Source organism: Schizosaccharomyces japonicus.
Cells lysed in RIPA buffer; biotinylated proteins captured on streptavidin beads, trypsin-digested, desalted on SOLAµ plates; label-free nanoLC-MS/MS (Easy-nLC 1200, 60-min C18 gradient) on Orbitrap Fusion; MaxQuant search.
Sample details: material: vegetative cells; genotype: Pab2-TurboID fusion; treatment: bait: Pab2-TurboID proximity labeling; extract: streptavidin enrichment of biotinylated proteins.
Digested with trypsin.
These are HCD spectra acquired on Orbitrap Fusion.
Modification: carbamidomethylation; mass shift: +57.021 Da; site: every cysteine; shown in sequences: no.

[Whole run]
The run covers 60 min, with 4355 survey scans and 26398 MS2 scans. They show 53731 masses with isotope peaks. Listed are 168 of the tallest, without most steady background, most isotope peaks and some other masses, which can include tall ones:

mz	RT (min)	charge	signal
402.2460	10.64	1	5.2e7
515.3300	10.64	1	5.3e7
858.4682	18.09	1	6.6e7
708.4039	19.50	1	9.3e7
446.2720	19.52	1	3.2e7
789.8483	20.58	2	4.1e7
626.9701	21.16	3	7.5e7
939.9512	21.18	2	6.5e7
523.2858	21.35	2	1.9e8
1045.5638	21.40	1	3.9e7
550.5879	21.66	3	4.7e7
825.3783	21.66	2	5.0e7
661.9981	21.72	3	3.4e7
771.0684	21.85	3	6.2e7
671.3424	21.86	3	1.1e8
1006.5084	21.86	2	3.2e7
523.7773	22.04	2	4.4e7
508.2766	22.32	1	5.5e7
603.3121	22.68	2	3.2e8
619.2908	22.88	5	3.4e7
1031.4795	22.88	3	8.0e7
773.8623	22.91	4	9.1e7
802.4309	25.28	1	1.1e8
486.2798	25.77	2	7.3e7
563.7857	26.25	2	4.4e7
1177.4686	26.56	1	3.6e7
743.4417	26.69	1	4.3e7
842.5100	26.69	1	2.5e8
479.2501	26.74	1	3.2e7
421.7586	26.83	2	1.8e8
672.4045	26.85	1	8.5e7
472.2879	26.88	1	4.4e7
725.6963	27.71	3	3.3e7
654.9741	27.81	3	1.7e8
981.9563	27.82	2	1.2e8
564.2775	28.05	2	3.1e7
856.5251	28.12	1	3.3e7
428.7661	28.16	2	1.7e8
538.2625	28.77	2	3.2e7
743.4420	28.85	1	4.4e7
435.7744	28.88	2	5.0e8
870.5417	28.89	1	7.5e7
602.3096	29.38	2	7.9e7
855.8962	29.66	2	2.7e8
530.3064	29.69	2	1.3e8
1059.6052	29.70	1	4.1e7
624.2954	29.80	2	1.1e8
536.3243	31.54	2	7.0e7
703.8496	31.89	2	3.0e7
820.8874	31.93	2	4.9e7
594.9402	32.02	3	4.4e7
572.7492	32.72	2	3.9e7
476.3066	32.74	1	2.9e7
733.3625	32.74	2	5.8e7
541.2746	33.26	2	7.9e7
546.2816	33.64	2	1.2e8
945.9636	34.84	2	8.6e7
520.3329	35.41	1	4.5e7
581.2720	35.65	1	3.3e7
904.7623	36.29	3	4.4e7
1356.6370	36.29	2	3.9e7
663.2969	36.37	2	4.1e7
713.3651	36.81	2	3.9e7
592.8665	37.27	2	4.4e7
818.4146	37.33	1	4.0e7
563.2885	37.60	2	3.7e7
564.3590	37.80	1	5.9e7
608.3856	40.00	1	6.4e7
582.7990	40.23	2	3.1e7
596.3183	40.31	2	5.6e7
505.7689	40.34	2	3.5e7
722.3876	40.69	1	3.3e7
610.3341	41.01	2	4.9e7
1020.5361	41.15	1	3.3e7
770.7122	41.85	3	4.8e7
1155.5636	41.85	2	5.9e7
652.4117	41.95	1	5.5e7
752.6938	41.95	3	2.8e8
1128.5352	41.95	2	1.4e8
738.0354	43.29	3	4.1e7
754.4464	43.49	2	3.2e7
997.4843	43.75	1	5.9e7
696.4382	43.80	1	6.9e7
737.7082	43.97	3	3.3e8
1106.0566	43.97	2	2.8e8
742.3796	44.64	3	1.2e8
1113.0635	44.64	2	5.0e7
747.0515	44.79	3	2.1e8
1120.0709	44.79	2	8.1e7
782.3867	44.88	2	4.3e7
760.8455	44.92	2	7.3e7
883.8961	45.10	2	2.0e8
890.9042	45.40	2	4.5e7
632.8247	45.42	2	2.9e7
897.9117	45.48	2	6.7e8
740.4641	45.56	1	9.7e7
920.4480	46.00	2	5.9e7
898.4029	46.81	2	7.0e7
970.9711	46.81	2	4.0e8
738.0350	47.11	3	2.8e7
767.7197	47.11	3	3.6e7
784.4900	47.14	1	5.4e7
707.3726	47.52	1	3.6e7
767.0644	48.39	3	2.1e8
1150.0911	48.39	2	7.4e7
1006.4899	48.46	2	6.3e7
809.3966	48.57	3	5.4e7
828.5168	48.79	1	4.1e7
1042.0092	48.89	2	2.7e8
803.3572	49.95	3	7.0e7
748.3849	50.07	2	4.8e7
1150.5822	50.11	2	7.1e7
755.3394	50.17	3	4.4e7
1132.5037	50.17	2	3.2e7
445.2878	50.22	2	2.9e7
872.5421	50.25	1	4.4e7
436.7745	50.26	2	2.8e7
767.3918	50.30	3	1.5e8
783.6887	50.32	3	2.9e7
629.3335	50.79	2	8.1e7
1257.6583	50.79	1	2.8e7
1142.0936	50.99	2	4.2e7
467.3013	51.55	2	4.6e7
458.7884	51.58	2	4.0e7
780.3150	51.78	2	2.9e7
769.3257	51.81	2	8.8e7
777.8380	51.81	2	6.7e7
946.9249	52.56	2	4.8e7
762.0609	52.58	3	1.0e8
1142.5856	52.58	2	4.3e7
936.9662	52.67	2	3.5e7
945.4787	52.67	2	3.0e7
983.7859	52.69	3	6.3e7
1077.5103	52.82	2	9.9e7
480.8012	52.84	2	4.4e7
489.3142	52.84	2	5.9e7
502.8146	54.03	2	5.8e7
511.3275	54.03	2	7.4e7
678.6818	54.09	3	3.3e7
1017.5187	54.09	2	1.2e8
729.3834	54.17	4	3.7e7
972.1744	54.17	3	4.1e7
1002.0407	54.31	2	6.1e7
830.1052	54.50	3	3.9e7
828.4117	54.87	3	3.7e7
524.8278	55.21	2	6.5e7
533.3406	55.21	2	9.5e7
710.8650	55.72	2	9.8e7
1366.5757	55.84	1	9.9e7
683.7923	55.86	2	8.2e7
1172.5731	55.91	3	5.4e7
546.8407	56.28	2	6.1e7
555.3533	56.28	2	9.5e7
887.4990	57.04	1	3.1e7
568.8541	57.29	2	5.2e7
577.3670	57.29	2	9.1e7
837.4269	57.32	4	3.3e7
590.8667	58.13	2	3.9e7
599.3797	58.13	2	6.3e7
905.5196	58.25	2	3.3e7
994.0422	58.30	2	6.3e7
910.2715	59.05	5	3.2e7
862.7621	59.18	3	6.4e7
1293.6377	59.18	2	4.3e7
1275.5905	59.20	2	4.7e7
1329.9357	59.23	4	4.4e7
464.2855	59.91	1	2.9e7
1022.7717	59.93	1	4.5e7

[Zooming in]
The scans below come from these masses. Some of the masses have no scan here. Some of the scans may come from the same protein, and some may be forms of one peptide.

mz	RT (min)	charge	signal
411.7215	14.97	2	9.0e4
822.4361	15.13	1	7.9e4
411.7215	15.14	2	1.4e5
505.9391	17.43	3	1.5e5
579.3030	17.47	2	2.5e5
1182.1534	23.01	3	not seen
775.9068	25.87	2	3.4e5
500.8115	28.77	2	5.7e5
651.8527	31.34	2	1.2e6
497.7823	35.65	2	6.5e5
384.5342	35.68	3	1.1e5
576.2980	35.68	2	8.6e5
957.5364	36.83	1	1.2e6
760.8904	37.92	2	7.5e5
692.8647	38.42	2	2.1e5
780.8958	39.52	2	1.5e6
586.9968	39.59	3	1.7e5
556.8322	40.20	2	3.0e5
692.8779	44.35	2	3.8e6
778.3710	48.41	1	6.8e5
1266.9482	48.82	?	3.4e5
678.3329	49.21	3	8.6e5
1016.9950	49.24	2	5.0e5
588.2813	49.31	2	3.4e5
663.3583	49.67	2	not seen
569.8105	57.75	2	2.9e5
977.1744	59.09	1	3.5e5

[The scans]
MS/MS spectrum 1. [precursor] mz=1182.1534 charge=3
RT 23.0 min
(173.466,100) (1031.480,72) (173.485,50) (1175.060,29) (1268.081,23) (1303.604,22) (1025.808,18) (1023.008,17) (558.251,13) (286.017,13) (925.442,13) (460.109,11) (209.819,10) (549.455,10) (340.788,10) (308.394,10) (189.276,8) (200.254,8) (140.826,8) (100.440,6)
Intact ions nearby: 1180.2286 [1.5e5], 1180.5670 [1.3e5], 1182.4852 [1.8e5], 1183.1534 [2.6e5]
Candidate sequences: none found

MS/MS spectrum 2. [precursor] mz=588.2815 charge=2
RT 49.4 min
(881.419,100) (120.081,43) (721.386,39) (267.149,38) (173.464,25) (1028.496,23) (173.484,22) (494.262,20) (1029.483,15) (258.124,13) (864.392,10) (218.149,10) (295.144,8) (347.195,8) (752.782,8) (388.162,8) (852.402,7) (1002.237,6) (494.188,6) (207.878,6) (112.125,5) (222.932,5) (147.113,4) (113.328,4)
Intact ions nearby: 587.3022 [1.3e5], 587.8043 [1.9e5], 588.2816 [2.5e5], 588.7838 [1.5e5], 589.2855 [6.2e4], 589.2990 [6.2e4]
Candidate sequences:
#1 FFCNLFEAK - high
From: phosphoglucomutase (alpha-D-glucose-1,6-bisphosphate-dependent) (pgm1, B6K020)
Fragment matches: {"y7": 881.419, "imm. F": 120.081, "y6": 721.386, "a2": 267.149, "y8": 1028.496, "y4": 494.262, "y7-NH3": 864.392, "y2": 218.149, "b2": 295.144, "y3": 347.195, "y1": 147.113}

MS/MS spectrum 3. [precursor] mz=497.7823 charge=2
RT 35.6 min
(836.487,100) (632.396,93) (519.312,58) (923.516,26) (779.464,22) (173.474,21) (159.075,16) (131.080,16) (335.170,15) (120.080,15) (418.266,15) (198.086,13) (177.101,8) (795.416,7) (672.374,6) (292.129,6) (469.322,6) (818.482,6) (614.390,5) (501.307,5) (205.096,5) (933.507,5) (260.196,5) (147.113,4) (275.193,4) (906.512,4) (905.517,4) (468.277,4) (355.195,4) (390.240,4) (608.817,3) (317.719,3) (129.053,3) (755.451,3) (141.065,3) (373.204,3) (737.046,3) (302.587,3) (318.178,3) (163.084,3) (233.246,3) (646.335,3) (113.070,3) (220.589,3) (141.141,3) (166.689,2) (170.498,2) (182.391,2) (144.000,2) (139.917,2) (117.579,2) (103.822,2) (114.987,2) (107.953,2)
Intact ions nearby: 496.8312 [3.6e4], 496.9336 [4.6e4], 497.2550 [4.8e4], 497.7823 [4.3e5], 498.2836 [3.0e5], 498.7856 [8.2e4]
Candidate sequences:
#1 ASGFLTGTIK - high
From: Pyridoxal reductase (SJAG_01543, B6JY84)
Fragment matches: {"y8": 836.487, "y6": 632.396, "y5": 519.312, "y9": 923.516, "y7": 779.464, "b2": 159.075, "a2": 131.080, "imm. F": 120.080, "y4": 418.266, "b3-H2O": 198.086, "internal GF-CO": 177.101, "internal SGF": 292.129, "y8-H2O": 818.482, "y6-H2O": 614.390, "y5-H2O": 501.307, "internal GF": 205.096, "y2": 260.196, "y1": 147.113, "y7++": 390.240, "b2-H2O": 141.065, "internal LTGT": 373.204, "internal GFL": 318.178}

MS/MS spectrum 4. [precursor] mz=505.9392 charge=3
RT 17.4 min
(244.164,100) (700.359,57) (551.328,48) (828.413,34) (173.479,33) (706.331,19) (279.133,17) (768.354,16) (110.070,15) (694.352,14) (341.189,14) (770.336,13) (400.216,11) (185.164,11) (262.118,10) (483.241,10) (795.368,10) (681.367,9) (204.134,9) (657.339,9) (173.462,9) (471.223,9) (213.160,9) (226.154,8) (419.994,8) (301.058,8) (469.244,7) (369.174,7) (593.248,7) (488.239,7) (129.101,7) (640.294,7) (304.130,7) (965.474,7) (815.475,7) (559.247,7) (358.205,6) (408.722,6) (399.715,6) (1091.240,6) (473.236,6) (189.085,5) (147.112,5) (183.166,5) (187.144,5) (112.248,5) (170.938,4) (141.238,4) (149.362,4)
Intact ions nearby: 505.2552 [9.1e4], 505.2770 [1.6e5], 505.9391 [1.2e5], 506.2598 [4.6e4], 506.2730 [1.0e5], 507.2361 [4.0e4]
Candidate sequences:
#1 VRDTLDQHPIHGK - high
From: Pyridoxal reductase (SJAG_01543, B6JY84)
Fragment matches: {"b6": 700.359, "y5": 551.328, "b7": 828.413, "imm. H": 110.070, "y3": 341.189, "y7-NH3++": 400.216, "b8++": 483.241, "y2": 204.134, "y1-H2O": 129.101, "b8": 965.474, "y7++": 408.722, "y1": 147.112}

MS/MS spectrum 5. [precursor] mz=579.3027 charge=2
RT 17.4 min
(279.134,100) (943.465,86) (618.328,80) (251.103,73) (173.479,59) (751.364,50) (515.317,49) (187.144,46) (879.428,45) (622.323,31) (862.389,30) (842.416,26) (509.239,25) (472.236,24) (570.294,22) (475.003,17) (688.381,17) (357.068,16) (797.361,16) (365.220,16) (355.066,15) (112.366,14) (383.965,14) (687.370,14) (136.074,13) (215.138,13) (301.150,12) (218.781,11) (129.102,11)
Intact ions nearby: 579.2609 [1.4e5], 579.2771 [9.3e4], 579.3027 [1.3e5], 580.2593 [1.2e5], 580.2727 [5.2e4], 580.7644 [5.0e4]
Candidate sequences:
#1 TLTSHPCITK - medium
From: D-lactate dehydratase (SJAG_04404, B6K6R6), if the peptide is right
Fragment matches: {"y8": 943.465, "y5": 618.328, "a2": 187.144, "y7": 842.416, "y8++": 472.236, "prec-H2O++": 570.294, "b7": 797.361, "b2": 215.138, "y5-NH3++": 301.150, "y1-H2O": 129.102}
Likely interfering peptide: DYQELM(ox)NTK (2+, m/z 579.26): y4 509.239, y5 622.323, y6 751.364, y7 879.428

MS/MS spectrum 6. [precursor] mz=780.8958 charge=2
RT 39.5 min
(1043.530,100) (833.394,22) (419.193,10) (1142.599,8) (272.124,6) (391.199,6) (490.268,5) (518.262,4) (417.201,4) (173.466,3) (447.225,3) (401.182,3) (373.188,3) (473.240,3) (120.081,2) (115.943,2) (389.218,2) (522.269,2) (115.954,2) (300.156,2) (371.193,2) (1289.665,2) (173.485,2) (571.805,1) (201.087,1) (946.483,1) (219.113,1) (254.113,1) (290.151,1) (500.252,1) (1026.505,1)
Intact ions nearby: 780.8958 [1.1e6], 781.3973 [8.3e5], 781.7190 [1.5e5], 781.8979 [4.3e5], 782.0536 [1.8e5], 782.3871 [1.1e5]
Candidate sequences:
#1 EAAFVPIPGCTTAAR - fairly high
From: Pyridoxal reductase (SJAG_01543, B6JY84)
Fragment matches: {"y10": 1043.530, "y8": 833.394, "b4": 419.193, "y11": 1142.599, "b3": 272.124, "a4": 391.199, "a5": 490.268, "b5": 518.262, "y8++": 417.201, "b4-H2O": 401.182, "imm. F": 120.081, "internal AAFV": 389.218, "y10++": 522.269, "y12": 1289.665, "y11++": 571.805, "b2": 201.087, "y9": 946.483, "internal AF": 219.113, "b3-H2O": 254.113, "internal AAF": 290.151, "b5-H2O": 500.252, "y10-NH3": 1026.505}

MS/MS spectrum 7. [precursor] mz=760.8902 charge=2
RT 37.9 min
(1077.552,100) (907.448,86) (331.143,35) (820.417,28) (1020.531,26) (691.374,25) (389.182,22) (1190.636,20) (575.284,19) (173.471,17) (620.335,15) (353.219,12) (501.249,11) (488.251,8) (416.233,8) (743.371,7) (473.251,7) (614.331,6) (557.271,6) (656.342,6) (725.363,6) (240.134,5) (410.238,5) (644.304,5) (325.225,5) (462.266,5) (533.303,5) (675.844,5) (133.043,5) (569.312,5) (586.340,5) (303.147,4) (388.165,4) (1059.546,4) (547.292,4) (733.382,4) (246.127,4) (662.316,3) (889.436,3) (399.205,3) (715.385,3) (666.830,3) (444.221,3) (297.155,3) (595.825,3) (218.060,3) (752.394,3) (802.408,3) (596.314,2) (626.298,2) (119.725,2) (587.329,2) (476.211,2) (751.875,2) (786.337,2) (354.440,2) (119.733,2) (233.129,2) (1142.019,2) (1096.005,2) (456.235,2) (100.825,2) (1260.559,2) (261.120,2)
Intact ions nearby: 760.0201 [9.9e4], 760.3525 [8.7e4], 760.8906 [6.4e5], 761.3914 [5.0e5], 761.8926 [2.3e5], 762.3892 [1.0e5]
Candidate sequences:
#1 IGCIGLSEASASSIR - high
From: Pyridoxal reductase (SJAG_01543, B6JY84)
Fragment matches: {"y11": 1077.552, "y9": 907.448, "b3": 331.143, "y8": 820.417, "y10": 1020.531, "y7": 691.374, "y12": 1190.636, "y6": 620.335, "b5": 501.249, "a5": 473.251, "b6": 614.331, "y4": 462.266, "y5": 533.303, "y13++": 675.844, "imm. C(cam)": 133.043, "a6": 586.340, "a3": 303.147, "internal GCIG": 388.165, "y11-H2O": 1059.546, "y9-H2O": 889.436, "y13-H2O++": 666.830, "y12++": 595.825, "internal GC": 218.060, "y8-H2O": 802.408}

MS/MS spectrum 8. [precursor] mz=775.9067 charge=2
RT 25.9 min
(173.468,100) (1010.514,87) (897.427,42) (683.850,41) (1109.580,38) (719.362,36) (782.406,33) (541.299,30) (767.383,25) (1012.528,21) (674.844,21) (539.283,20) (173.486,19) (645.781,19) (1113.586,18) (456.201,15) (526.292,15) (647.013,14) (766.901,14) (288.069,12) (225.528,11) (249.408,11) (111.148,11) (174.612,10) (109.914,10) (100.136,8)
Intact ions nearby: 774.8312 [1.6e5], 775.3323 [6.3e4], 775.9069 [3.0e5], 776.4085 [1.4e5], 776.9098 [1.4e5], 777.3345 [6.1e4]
Candidate sequences:
#1 IAEQVLDKDTYQK - high
From: D-lactate dehydratase (SJAG_04404, B6K6R6)
Fragment matches: {"y8": 1010.514, "y7": 897.427, "y11++": 683.850, "y9": 1109.580, "y12++": 719.362, "y6": 782.406, "b5": 541.299, "prec-NH3++": 767.383, "b9": 1012.528, "y11-H2O++": 674.844, "y4": 539.283, "b10": 1113.586, "prec-H2O++": 766.901}

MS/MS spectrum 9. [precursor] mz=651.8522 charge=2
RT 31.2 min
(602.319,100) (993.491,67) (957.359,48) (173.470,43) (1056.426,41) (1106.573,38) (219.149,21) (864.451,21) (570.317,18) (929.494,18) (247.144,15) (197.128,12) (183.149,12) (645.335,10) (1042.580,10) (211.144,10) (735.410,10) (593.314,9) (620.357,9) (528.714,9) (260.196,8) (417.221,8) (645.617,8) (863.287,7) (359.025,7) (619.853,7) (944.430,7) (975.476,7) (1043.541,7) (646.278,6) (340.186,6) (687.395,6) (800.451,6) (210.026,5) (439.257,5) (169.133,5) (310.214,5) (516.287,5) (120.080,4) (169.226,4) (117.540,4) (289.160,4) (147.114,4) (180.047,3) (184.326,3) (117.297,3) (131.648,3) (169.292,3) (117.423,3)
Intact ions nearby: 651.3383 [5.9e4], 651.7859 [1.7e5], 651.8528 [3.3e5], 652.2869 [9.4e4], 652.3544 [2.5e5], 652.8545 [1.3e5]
Candidate sequences:
#1 VPIEETM(ox)QVLK - high
From: Pyridoxal reductase (SJAG_01543, B6JY84)
Fragment matches: {"y10++": 602.319, "y8": 993.491, "y9": 1106.573, "y7": 864.451, "y10-CH4SO++": 570.317, "y8-CH4SO": 929.494, "b2": 197.128, "internal PI-CO": 183.149, "y9-CH4SO": 1042.580, "internal PI": 211.144, "y6": 735.410, "y10-H2O++": 593.314, "prec-CH4SO++ 13C": 620.357, "y2": 260.196, "prec-CH4SO++": 619.853, "b8": 944.430, "y8-H2O": 975.476, "internal PIE": 340.186, "y7-CH4SO": 800.451, "b4": 439.257, "a2": 169.133, "b3": 310.214, "y1": 147.114}

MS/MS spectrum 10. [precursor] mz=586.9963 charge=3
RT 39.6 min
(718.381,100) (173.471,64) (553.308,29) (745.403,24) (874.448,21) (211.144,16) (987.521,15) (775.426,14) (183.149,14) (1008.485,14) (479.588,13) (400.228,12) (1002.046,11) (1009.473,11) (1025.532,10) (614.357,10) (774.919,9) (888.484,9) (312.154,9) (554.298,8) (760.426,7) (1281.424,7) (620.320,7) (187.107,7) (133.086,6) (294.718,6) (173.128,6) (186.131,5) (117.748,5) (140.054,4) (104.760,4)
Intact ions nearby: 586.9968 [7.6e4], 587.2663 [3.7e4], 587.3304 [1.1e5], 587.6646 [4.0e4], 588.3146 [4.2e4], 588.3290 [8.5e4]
Candidate sequences:
#1 LPIPVDVHQATAEQLK - fairly high
From: U3 snoRNP-associated protein Cic1/Utp30 family protein (SJAG_01420, B6JXV7)
Fragment matches: {"y13++": 718.381, "b2": 211.144, "y14++ 13C": 775.426, "a2": 183.149, "y9": 1025.532, "y14++": 774.919, "y8": 888.484, "internal PVD": 312.154, "y10-NH3++": 554.298, "y7": 760.426, "y11++": 620.320}

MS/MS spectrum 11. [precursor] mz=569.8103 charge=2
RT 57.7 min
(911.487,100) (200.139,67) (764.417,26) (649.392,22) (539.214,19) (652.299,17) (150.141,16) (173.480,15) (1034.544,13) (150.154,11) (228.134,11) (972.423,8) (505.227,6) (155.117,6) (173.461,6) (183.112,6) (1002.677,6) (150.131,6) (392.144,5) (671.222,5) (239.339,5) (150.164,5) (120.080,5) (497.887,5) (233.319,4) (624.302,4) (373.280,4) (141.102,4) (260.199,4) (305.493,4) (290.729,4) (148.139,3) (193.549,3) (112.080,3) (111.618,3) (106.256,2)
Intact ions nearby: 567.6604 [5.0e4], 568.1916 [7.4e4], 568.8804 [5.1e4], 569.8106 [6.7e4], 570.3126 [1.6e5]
Candidate sequences:
#1 NIFDFEIIK - high
From: phosphoglucomutase (alpha-D-glucose-1,6-bisphosphate-dependent) (pgm1, B6K020)
Fragment matches: {"y7": 911.487, "a2": 200.139, "y6": 764.417, "y5": 649.392, "internal FDFE": 539.214, "b2": 228.134, "internal DFEI": 505.227, "internal DFE": 392.144, "imm. F": 120.080, "y3": 373.280, "y2": 260.199}

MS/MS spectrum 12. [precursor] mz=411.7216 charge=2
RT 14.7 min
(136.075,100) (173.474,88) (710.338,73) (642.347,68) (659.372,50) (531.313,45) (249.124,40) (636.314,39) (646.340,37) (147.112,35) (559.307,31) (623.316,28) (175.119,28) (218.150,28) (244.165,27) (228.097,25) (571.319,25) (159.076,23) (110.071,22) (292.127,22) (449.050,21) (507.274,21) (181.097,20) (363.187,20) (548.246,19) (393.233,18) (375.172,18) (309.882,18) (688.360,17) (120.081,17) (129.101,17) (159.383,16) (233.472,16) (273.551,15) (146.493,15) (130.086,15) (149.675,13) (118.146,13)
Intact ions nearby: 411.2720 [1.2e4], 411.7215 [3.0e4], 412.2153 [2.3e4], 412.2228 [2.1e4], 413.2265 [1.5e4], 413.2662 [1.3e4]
Candidate sequences:
#1 YQDVVAK - fairly high
From: 60S ribosomal protein L13/L16 (rpl16a, B6K631)
Fragment matches: {"imm. Y": 136.075, "y6-NH3": 642.347, "y6": 659.372, "y5": 531.313, "y1": 147.112, "y2": 218.150, "b2": 292.127, "y1-H2O": 129.101, "y1-NH3": 130.086}

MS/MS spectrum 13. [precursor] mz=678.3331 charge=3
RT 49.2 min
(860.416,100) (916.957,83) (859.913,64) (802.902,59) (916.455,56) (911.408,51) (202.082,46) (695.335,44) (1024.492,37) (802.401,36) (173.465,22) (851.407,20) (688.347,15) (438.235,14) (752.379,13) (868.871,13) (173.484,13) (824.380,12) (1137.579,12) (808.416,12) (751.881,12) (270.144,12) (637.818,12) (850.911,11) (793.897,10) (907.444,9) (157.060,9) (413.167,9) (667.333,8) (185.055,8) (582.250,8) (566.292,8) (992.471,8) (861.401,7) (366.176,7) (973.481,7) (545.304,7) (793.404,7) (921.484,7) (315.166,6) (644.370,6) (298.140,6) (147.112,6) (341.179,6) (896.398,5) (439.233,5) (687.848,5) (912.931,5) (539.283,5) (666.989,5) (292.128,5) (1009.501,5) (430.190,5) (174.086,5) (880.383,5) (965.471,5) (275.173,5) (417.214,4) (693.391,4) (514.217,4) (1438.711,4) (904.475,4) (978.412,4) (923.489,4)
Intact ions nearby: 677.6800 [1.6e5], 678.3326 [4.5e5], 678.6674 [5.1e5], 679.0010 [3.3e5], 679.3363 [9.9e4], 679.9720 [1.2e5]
Candidate sequences:
#1 SNLDTLDHLLSEEQYQK - high
From: Pyridoxal reductase (SJAG_01543, B6JY84)
Fragment matches: {"y14++ 13C": 860.416, "y15++ 13C": 916.957, "y14++": 859.913, "y13++ 13C": 802.902, "y15++": 916.455, "y7": 911.408, "b2": 202.082, "y5": 695.335, "y8": 1024.492, "y13++": 802.401, "y14-NH3++": 851.407, "y3": 438.235, "y12++ 13C": 752.379, "y6": 824.380, "y9": 1137.579, "y12++": 751.881, "y10++": 637.818, "y14-H2O++": 850.911, "y13-NH3++": 793.897, "y15-H2O++": 907.444, "b4-NH3": 413.167, "b2-NH3": 185.055, "y4": 566.292, "b9-NH3": 992.471, "internal LDH": 366.176, "y16++": 973.481, "y13-H2O++": 793.404, "b3": 315.166, "b3-NH3": 298.140, "y1": 147.112, "b8": 896.398, "internal QY": 292.128, "b9": 1009.501, "b4": 430.190, "a2": 174.086, "y2": 275.173, "b5-NH3": 514.217}

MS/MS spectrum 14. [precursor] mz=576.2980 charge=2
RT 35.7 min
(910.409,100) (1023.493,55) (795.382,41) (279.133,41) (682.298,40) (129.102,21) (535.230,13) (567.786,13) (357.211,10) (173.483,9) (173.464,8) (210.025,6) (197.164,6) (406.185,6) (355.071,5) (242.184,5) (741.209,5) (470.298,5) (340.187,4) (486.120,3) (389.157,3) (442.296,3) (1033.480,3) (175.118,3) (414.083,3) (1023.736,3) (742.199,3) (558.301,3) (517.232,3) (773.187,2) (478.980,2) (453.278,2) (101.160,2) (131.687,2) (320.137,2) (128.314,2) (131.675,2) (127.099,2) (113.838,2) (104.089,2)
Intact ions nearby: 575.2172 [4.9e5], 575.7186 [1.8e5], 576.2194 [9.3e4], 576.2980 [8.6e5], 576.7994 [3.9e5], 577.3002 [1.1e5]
Candidate sequences:
#1 KLDLFECAR - high
From: Pyridoxal reductase (SJAG_01543, B6JY84)
Fragment matches: {"y7": 910.409, "y8": 1023.493, "y6": 795.382, "y5": 682.298, "y4": 535.230, "prec-NH3++": 567.786, "b3": 357.211, "y3": 406.185, "b2": 242.184, "b4": 470.298, "b3-NH3": 340.187, "y3-NH3": 389.157, "y1": 175.118}

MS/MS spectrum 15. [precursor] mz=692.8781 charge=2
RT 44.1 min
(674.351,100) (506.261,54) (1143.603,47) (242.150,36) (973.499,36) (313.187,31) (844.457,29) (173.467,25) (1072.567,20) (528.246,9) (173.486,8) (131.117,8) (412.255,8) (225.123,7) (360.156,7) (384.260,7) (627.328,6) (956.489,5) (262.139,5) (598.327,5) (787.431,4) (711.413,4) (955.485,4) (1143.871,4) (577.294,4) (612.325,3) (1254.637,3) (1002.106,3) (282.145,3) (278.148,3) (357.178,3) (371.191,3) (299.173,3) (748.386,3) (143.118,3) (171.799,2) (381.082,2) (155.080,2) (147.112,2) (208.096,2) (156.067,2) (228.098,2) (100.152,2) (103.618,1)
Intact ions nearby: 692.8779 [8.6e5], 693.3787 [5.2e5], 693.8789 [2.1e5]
Candidate sequences:
#1 LQAVEGIPAPFDK - high
From: 60S ribosomal protein L13/L16 (rpl16a, B6K631)
Fragment matches: {"y6": 674.351, "y4": 506.261, "y11": 1143.603, "b2": 242.150, "y9": 973.499, "b3": 313.187, "y8": 844.457, "y10": 1072.567, "internal PAPFD": 528.246, "b4": 412.255, "b2-NH3": 225.123, "internal PFD": 360.156, "a4": 384.260, "y12-H2O++": 627.328, "y2": 262.139, "y7": 787.431, "y9-H2O": 955.485, "y5": 577.294, "y12-NH3": 1254.637, "internal AVEG": 357.178, "internal QAV": 299.173, "y1": 147.112}

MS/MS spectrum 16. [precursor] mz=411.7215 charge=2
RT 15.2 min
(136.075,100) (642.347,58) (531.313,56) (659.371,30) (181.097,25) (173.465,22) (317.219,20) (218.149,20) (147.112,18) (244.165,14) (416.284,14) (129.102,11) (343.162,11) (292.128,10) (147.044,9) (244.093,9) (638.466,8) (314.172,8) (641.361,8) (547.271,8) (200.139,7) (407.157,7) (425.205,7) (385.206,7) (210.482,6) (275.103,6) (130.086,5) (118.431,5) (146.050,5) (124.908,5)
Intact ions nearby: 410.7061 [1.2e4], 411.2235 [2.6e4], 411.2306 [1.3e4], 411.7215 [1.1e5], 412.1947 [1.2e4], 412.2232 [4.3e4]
The same precursor as scan 12. Shared peaks include scan 12's b2, y1, y2, y5 and y6.
Candidate sequences:
#1 YQDVVAK - high
From: 60S ribosomal protein L13/L16 (rpl16a, B6K631)
Fragment matches: {"imm. Y": 136.075, "y6-NH3": 642.347, "y5": 531.313, "y6": 659.371, "y3": 317.219, "y2": 218.149, "y1": 147.112, "y4": 416.284, "y1-H2O": 129.102, "internal QDV": 343.162, "b2": 292.128, "internal QD": 244.093, "internal DVV": 314.172, "y6-H2O": 641.361, "y2-H2O": 200.139, "b3": 407.157, "internal DVVA": 385.206, "b2-NH3": 275.103, "y1-NH3": 130.086}

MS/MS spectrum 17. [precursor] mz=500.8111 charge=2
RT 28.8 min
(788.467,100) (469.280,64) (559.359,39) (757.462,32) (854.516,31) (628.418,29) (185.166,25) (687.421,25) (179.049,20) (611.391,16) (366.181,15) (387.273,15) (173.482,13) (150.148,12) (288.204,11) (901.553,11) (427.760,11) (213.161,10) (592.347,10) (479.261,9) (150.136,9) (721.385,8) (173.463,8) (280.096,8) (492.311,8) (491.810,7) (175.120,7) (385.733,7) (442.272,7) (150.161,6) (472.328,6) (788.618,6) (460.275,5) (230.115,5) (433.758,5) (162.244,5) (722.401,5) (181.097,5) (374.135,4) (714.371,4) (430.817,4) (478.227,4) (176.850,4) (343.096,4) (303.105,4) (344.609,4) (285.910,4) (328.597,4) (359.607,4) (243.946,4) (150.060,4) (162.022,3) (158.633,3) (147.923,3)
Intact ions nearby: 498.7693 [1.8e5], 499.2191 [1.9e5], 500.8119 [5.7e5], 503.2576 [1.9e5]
Candidate sequences:
#1 VLTQSAIIR - high
From: Histidinol dehydrogenase (his2, B6JZU7)
Fragment matches: {"y7": 788.467, "y5": 559.359, "a2": 185.166, "y6": 687.421, "y2": 288.204, "y8": 901.553, "b2": 213.161, "prec-H2O++ 13C": 492.311, "prec-H2O++": 491.810, "y1": 175.120, "y7-H2O++": 385.733, "b4": 442.272, "y4": 472.328}

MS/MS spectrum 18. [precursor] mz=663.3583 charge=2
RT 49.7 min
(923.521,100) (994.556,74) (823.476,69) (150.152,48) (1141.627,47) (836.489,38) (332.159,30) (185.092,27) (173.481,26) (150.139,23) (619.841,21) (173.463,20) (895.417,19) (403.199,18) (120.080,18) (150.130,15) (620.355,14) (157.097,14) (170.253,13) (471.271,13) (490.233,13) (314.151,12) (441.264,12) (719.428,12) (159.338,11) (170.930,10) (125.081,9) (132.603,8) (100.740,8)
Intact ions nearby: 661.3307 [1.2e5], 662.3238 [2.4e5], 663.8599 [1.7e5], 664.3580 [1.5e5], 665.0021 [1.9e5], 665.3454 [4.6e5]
Compared with scan 3, this peptide measures about 331.15 Da heavier. The peaks in common include that scan's y8 and y9. Shifted by that mass: that scan's b2 to 490.233 (b5 here).
Candidate sequences:
#1 SPFASGFLTGTIK - fairly high
From: Pyridoxal reductase (SJAG_01543, B6JY84)
Fragment matches: {"y9": 923.521, "y10": 994.556, "y11": 1141.627, "y8": 836.489, "b3": 332.159, "b2": 185.092, "y12++": 619.841, "b4": 403.199, "imm. F": 120.080, "a2": 157.097, "b5": 490.233, "b3-H2O": 314.151}

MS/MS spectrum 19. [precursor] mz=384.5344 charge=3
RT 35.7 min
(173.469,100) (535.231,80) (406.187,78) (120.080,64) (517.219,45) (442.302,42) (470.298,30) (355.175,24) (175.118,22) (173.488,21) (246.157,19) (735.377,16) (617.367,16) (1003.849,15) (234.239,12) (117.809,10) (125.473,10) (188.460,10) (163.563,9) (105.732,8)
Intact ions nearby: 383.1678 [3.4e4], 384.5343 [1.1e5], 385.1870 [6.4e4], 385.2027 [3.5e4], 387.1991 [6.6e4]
The same neutral mass as scan 14, in a different charge state and at about the same time. Recurring here: scan 14's b4, y1, y3 and y4.
Candidate sequences:
#1 KLDLFECAR - high
From: Pyridoxal reductase (SJAG_01543, B6JY84)
Fragment matches: {"y4": 535.231, "y3": 406.187, "imm. F": 120.080, "y4-H2O": 517.219, "a4": 442.302, "b4": 470.298, "y1": 175.118, "y2": 246.157, "b5": 617.367}

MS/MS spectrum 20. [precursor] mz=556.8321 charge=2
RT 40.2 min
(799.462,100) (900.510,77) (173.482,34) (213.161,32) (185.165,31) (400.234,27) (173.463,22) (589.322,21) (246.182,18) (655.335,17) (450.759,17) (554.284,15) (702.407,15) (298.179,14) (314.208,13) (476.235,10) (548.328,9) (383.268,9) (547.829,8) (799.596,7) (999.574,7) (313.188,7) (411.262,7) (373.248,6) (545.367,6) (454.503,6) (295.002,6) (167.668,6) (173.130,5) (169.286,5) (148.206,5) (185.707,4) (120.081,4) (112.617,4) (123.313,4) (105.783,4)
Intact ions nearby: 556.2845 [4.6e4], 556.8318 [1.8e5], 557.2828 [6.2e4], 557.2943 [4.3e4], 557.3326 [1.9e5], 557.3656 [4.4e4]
Candidate sequences:
#1 LVTPIIDDVK - high
From: Histidinol dehydrogenase (his2, B6JZU7)
Fragment matches: {"y7": 799.462, "y8": 900.510, "b2": 213.161, "a2": 185.165, "y7++": 400.234, "y5": 589.322, "y2": 246.182, "y8++": 450.759, "internal PIIDD": 554.284, "y6": 702.407, "internal VTP": 298.179, "b3": 314.208, "y4": 476.235, "prec-NH3++": 548.328, "a4": 383.268, "prec-H2O++": 547.829, "y9": 999.574, "b4": 411.262}

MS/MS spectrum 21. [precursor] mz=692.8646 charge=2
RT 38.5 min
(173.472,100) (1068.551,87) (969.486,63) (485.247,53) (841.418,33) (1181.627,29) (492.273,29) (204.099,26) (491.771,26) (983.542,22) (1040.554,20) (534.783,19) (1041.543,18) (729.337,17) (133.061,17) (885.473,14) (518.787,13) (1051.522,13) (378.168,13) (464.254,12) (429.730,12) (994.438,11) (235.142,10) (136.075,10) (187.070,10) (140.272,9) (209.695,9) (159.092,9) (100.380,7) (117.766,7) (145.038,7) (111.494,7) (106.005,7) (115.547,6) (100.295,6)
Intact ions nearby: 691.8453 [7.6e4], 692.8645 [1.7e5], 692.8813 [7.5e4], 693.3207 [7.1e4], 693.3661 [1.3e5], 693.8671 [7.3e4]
Candidate sequences:
#1 YLNEHAIQVIAN - fairly high
From: phosphoglucomutase (alpha-D-glucose-1,6-bisphosphate-dependent) (pgm1, B6K020)
Fragment matches: {"b9": 1068.551, "b8": 969.486, "b8++": 485.247, "b7": 841.418, "b10": 1181.627, "y2": 204.099, "a9": 1040.554, "b9++": 534.783, "y1": 133.061, "b9-NH3": 1051.522, "imm. Y": 136.075, "y2-NH3": 187.070}

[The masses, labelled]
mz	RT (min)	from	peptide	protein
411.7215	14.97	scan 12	YQDVVAK	rpl16a
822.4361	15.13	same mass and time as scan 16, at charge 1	YQDVVAK	rpl16a
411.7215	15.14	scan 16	YQDVVAK	rpl16a
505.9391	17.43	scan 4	VRDTLDQHPIHGK	Pyridoxal reductase (B6JY84)
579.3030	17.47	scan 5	TLTSHPCITK (uncertain)	D-lactate dehydratase (B6K6R6), if the peptide is right
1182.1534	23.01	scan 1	no label	-
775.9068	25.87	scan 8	IAEQVLDKDTYQK	D-lactate dehydratase (B6K6R6)
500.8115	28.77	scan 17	VLTQSAIIR	his2
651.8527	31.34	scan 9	VPIEETM(ox)QVLK	Pyridoxal reductase (B6JY84)
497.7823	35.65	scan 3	ASGFLTGTIK	Pyridoxal reductase (B6JY84)
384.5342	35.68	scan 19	KLDLFECAR	Pyridoxal reductase (B6JY84)
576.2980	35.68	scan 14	KLDLFECAR	Pyridoxal reductase (B6JY84)
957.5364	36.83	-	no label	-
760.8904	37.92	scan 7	IGCIGLSEASASSIR	Pyridoxal reductase (B6JY84)
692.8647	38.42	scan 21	YLNEHAIQVIAN	pgm1
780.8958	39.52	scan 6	EAAFVPIPGCTTAAR	Pyridoxal reductase (B6JY84)
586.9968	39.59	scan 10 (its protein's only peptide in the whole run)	LPIPVDVHQATAEQLK	U3 snoRNP-associated protein Cic1/Utp30 family protein (B6JXV7) (rests on one peptide)
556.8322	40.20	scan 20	LVTPIIDDVK	his2
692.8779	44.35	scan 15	LQAVEGIPAPFDK	rpl16a
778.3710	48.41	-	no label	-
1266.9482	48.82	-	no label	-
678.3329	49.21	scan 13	SNLDTLDHLLSEEQYQK	Pyridoxal reductase (B6JY84)
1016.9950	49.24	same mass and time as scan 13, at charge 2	SNLDTLDHLLSEEQYQK	Pyridoxal reductase (B6JY84)
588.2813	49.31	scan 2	FFCNLFEAK	pgm1
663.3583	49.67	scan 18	SPFASGFLTGTIK	Pyridoxal reductase (B6JY84)
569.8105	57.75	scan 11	NIFDFEIIK	pgm1
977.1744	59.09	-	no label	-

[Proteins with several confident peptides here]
- Scans 2, 11 and 21: 3 peptides of phosphoglucomutase (alpha-D-glucose-1,6-bisphosphate-dependent) (pgm1, B6K020). These scans cover residues 63-74, 193-201 and 352-360 of its 557 residues.
- Scans 3, 4, 6, 7, 9, 13, 14, 18 and 19: 8 peptides of Pyridoxal reductase (SJAG_01543, B6JY84). These scans cover residues 118-126, 131-141, 149-163, 205-217, 276-290 and 293-322 of its 334 residues.
- Scans 12, 15 and 16: 2 peptides of 60S ribosomal protein L13/L16 (rpl16a, B6K631). These scans cover residues 103-115 and 150-156 of its 197 residues.
- Scans 17 and 20: 2 peptides of Histidinol dehydrogenase (his2, B6JZU7). These scans cover residues 39-48 and 311-319 of its 441 residues.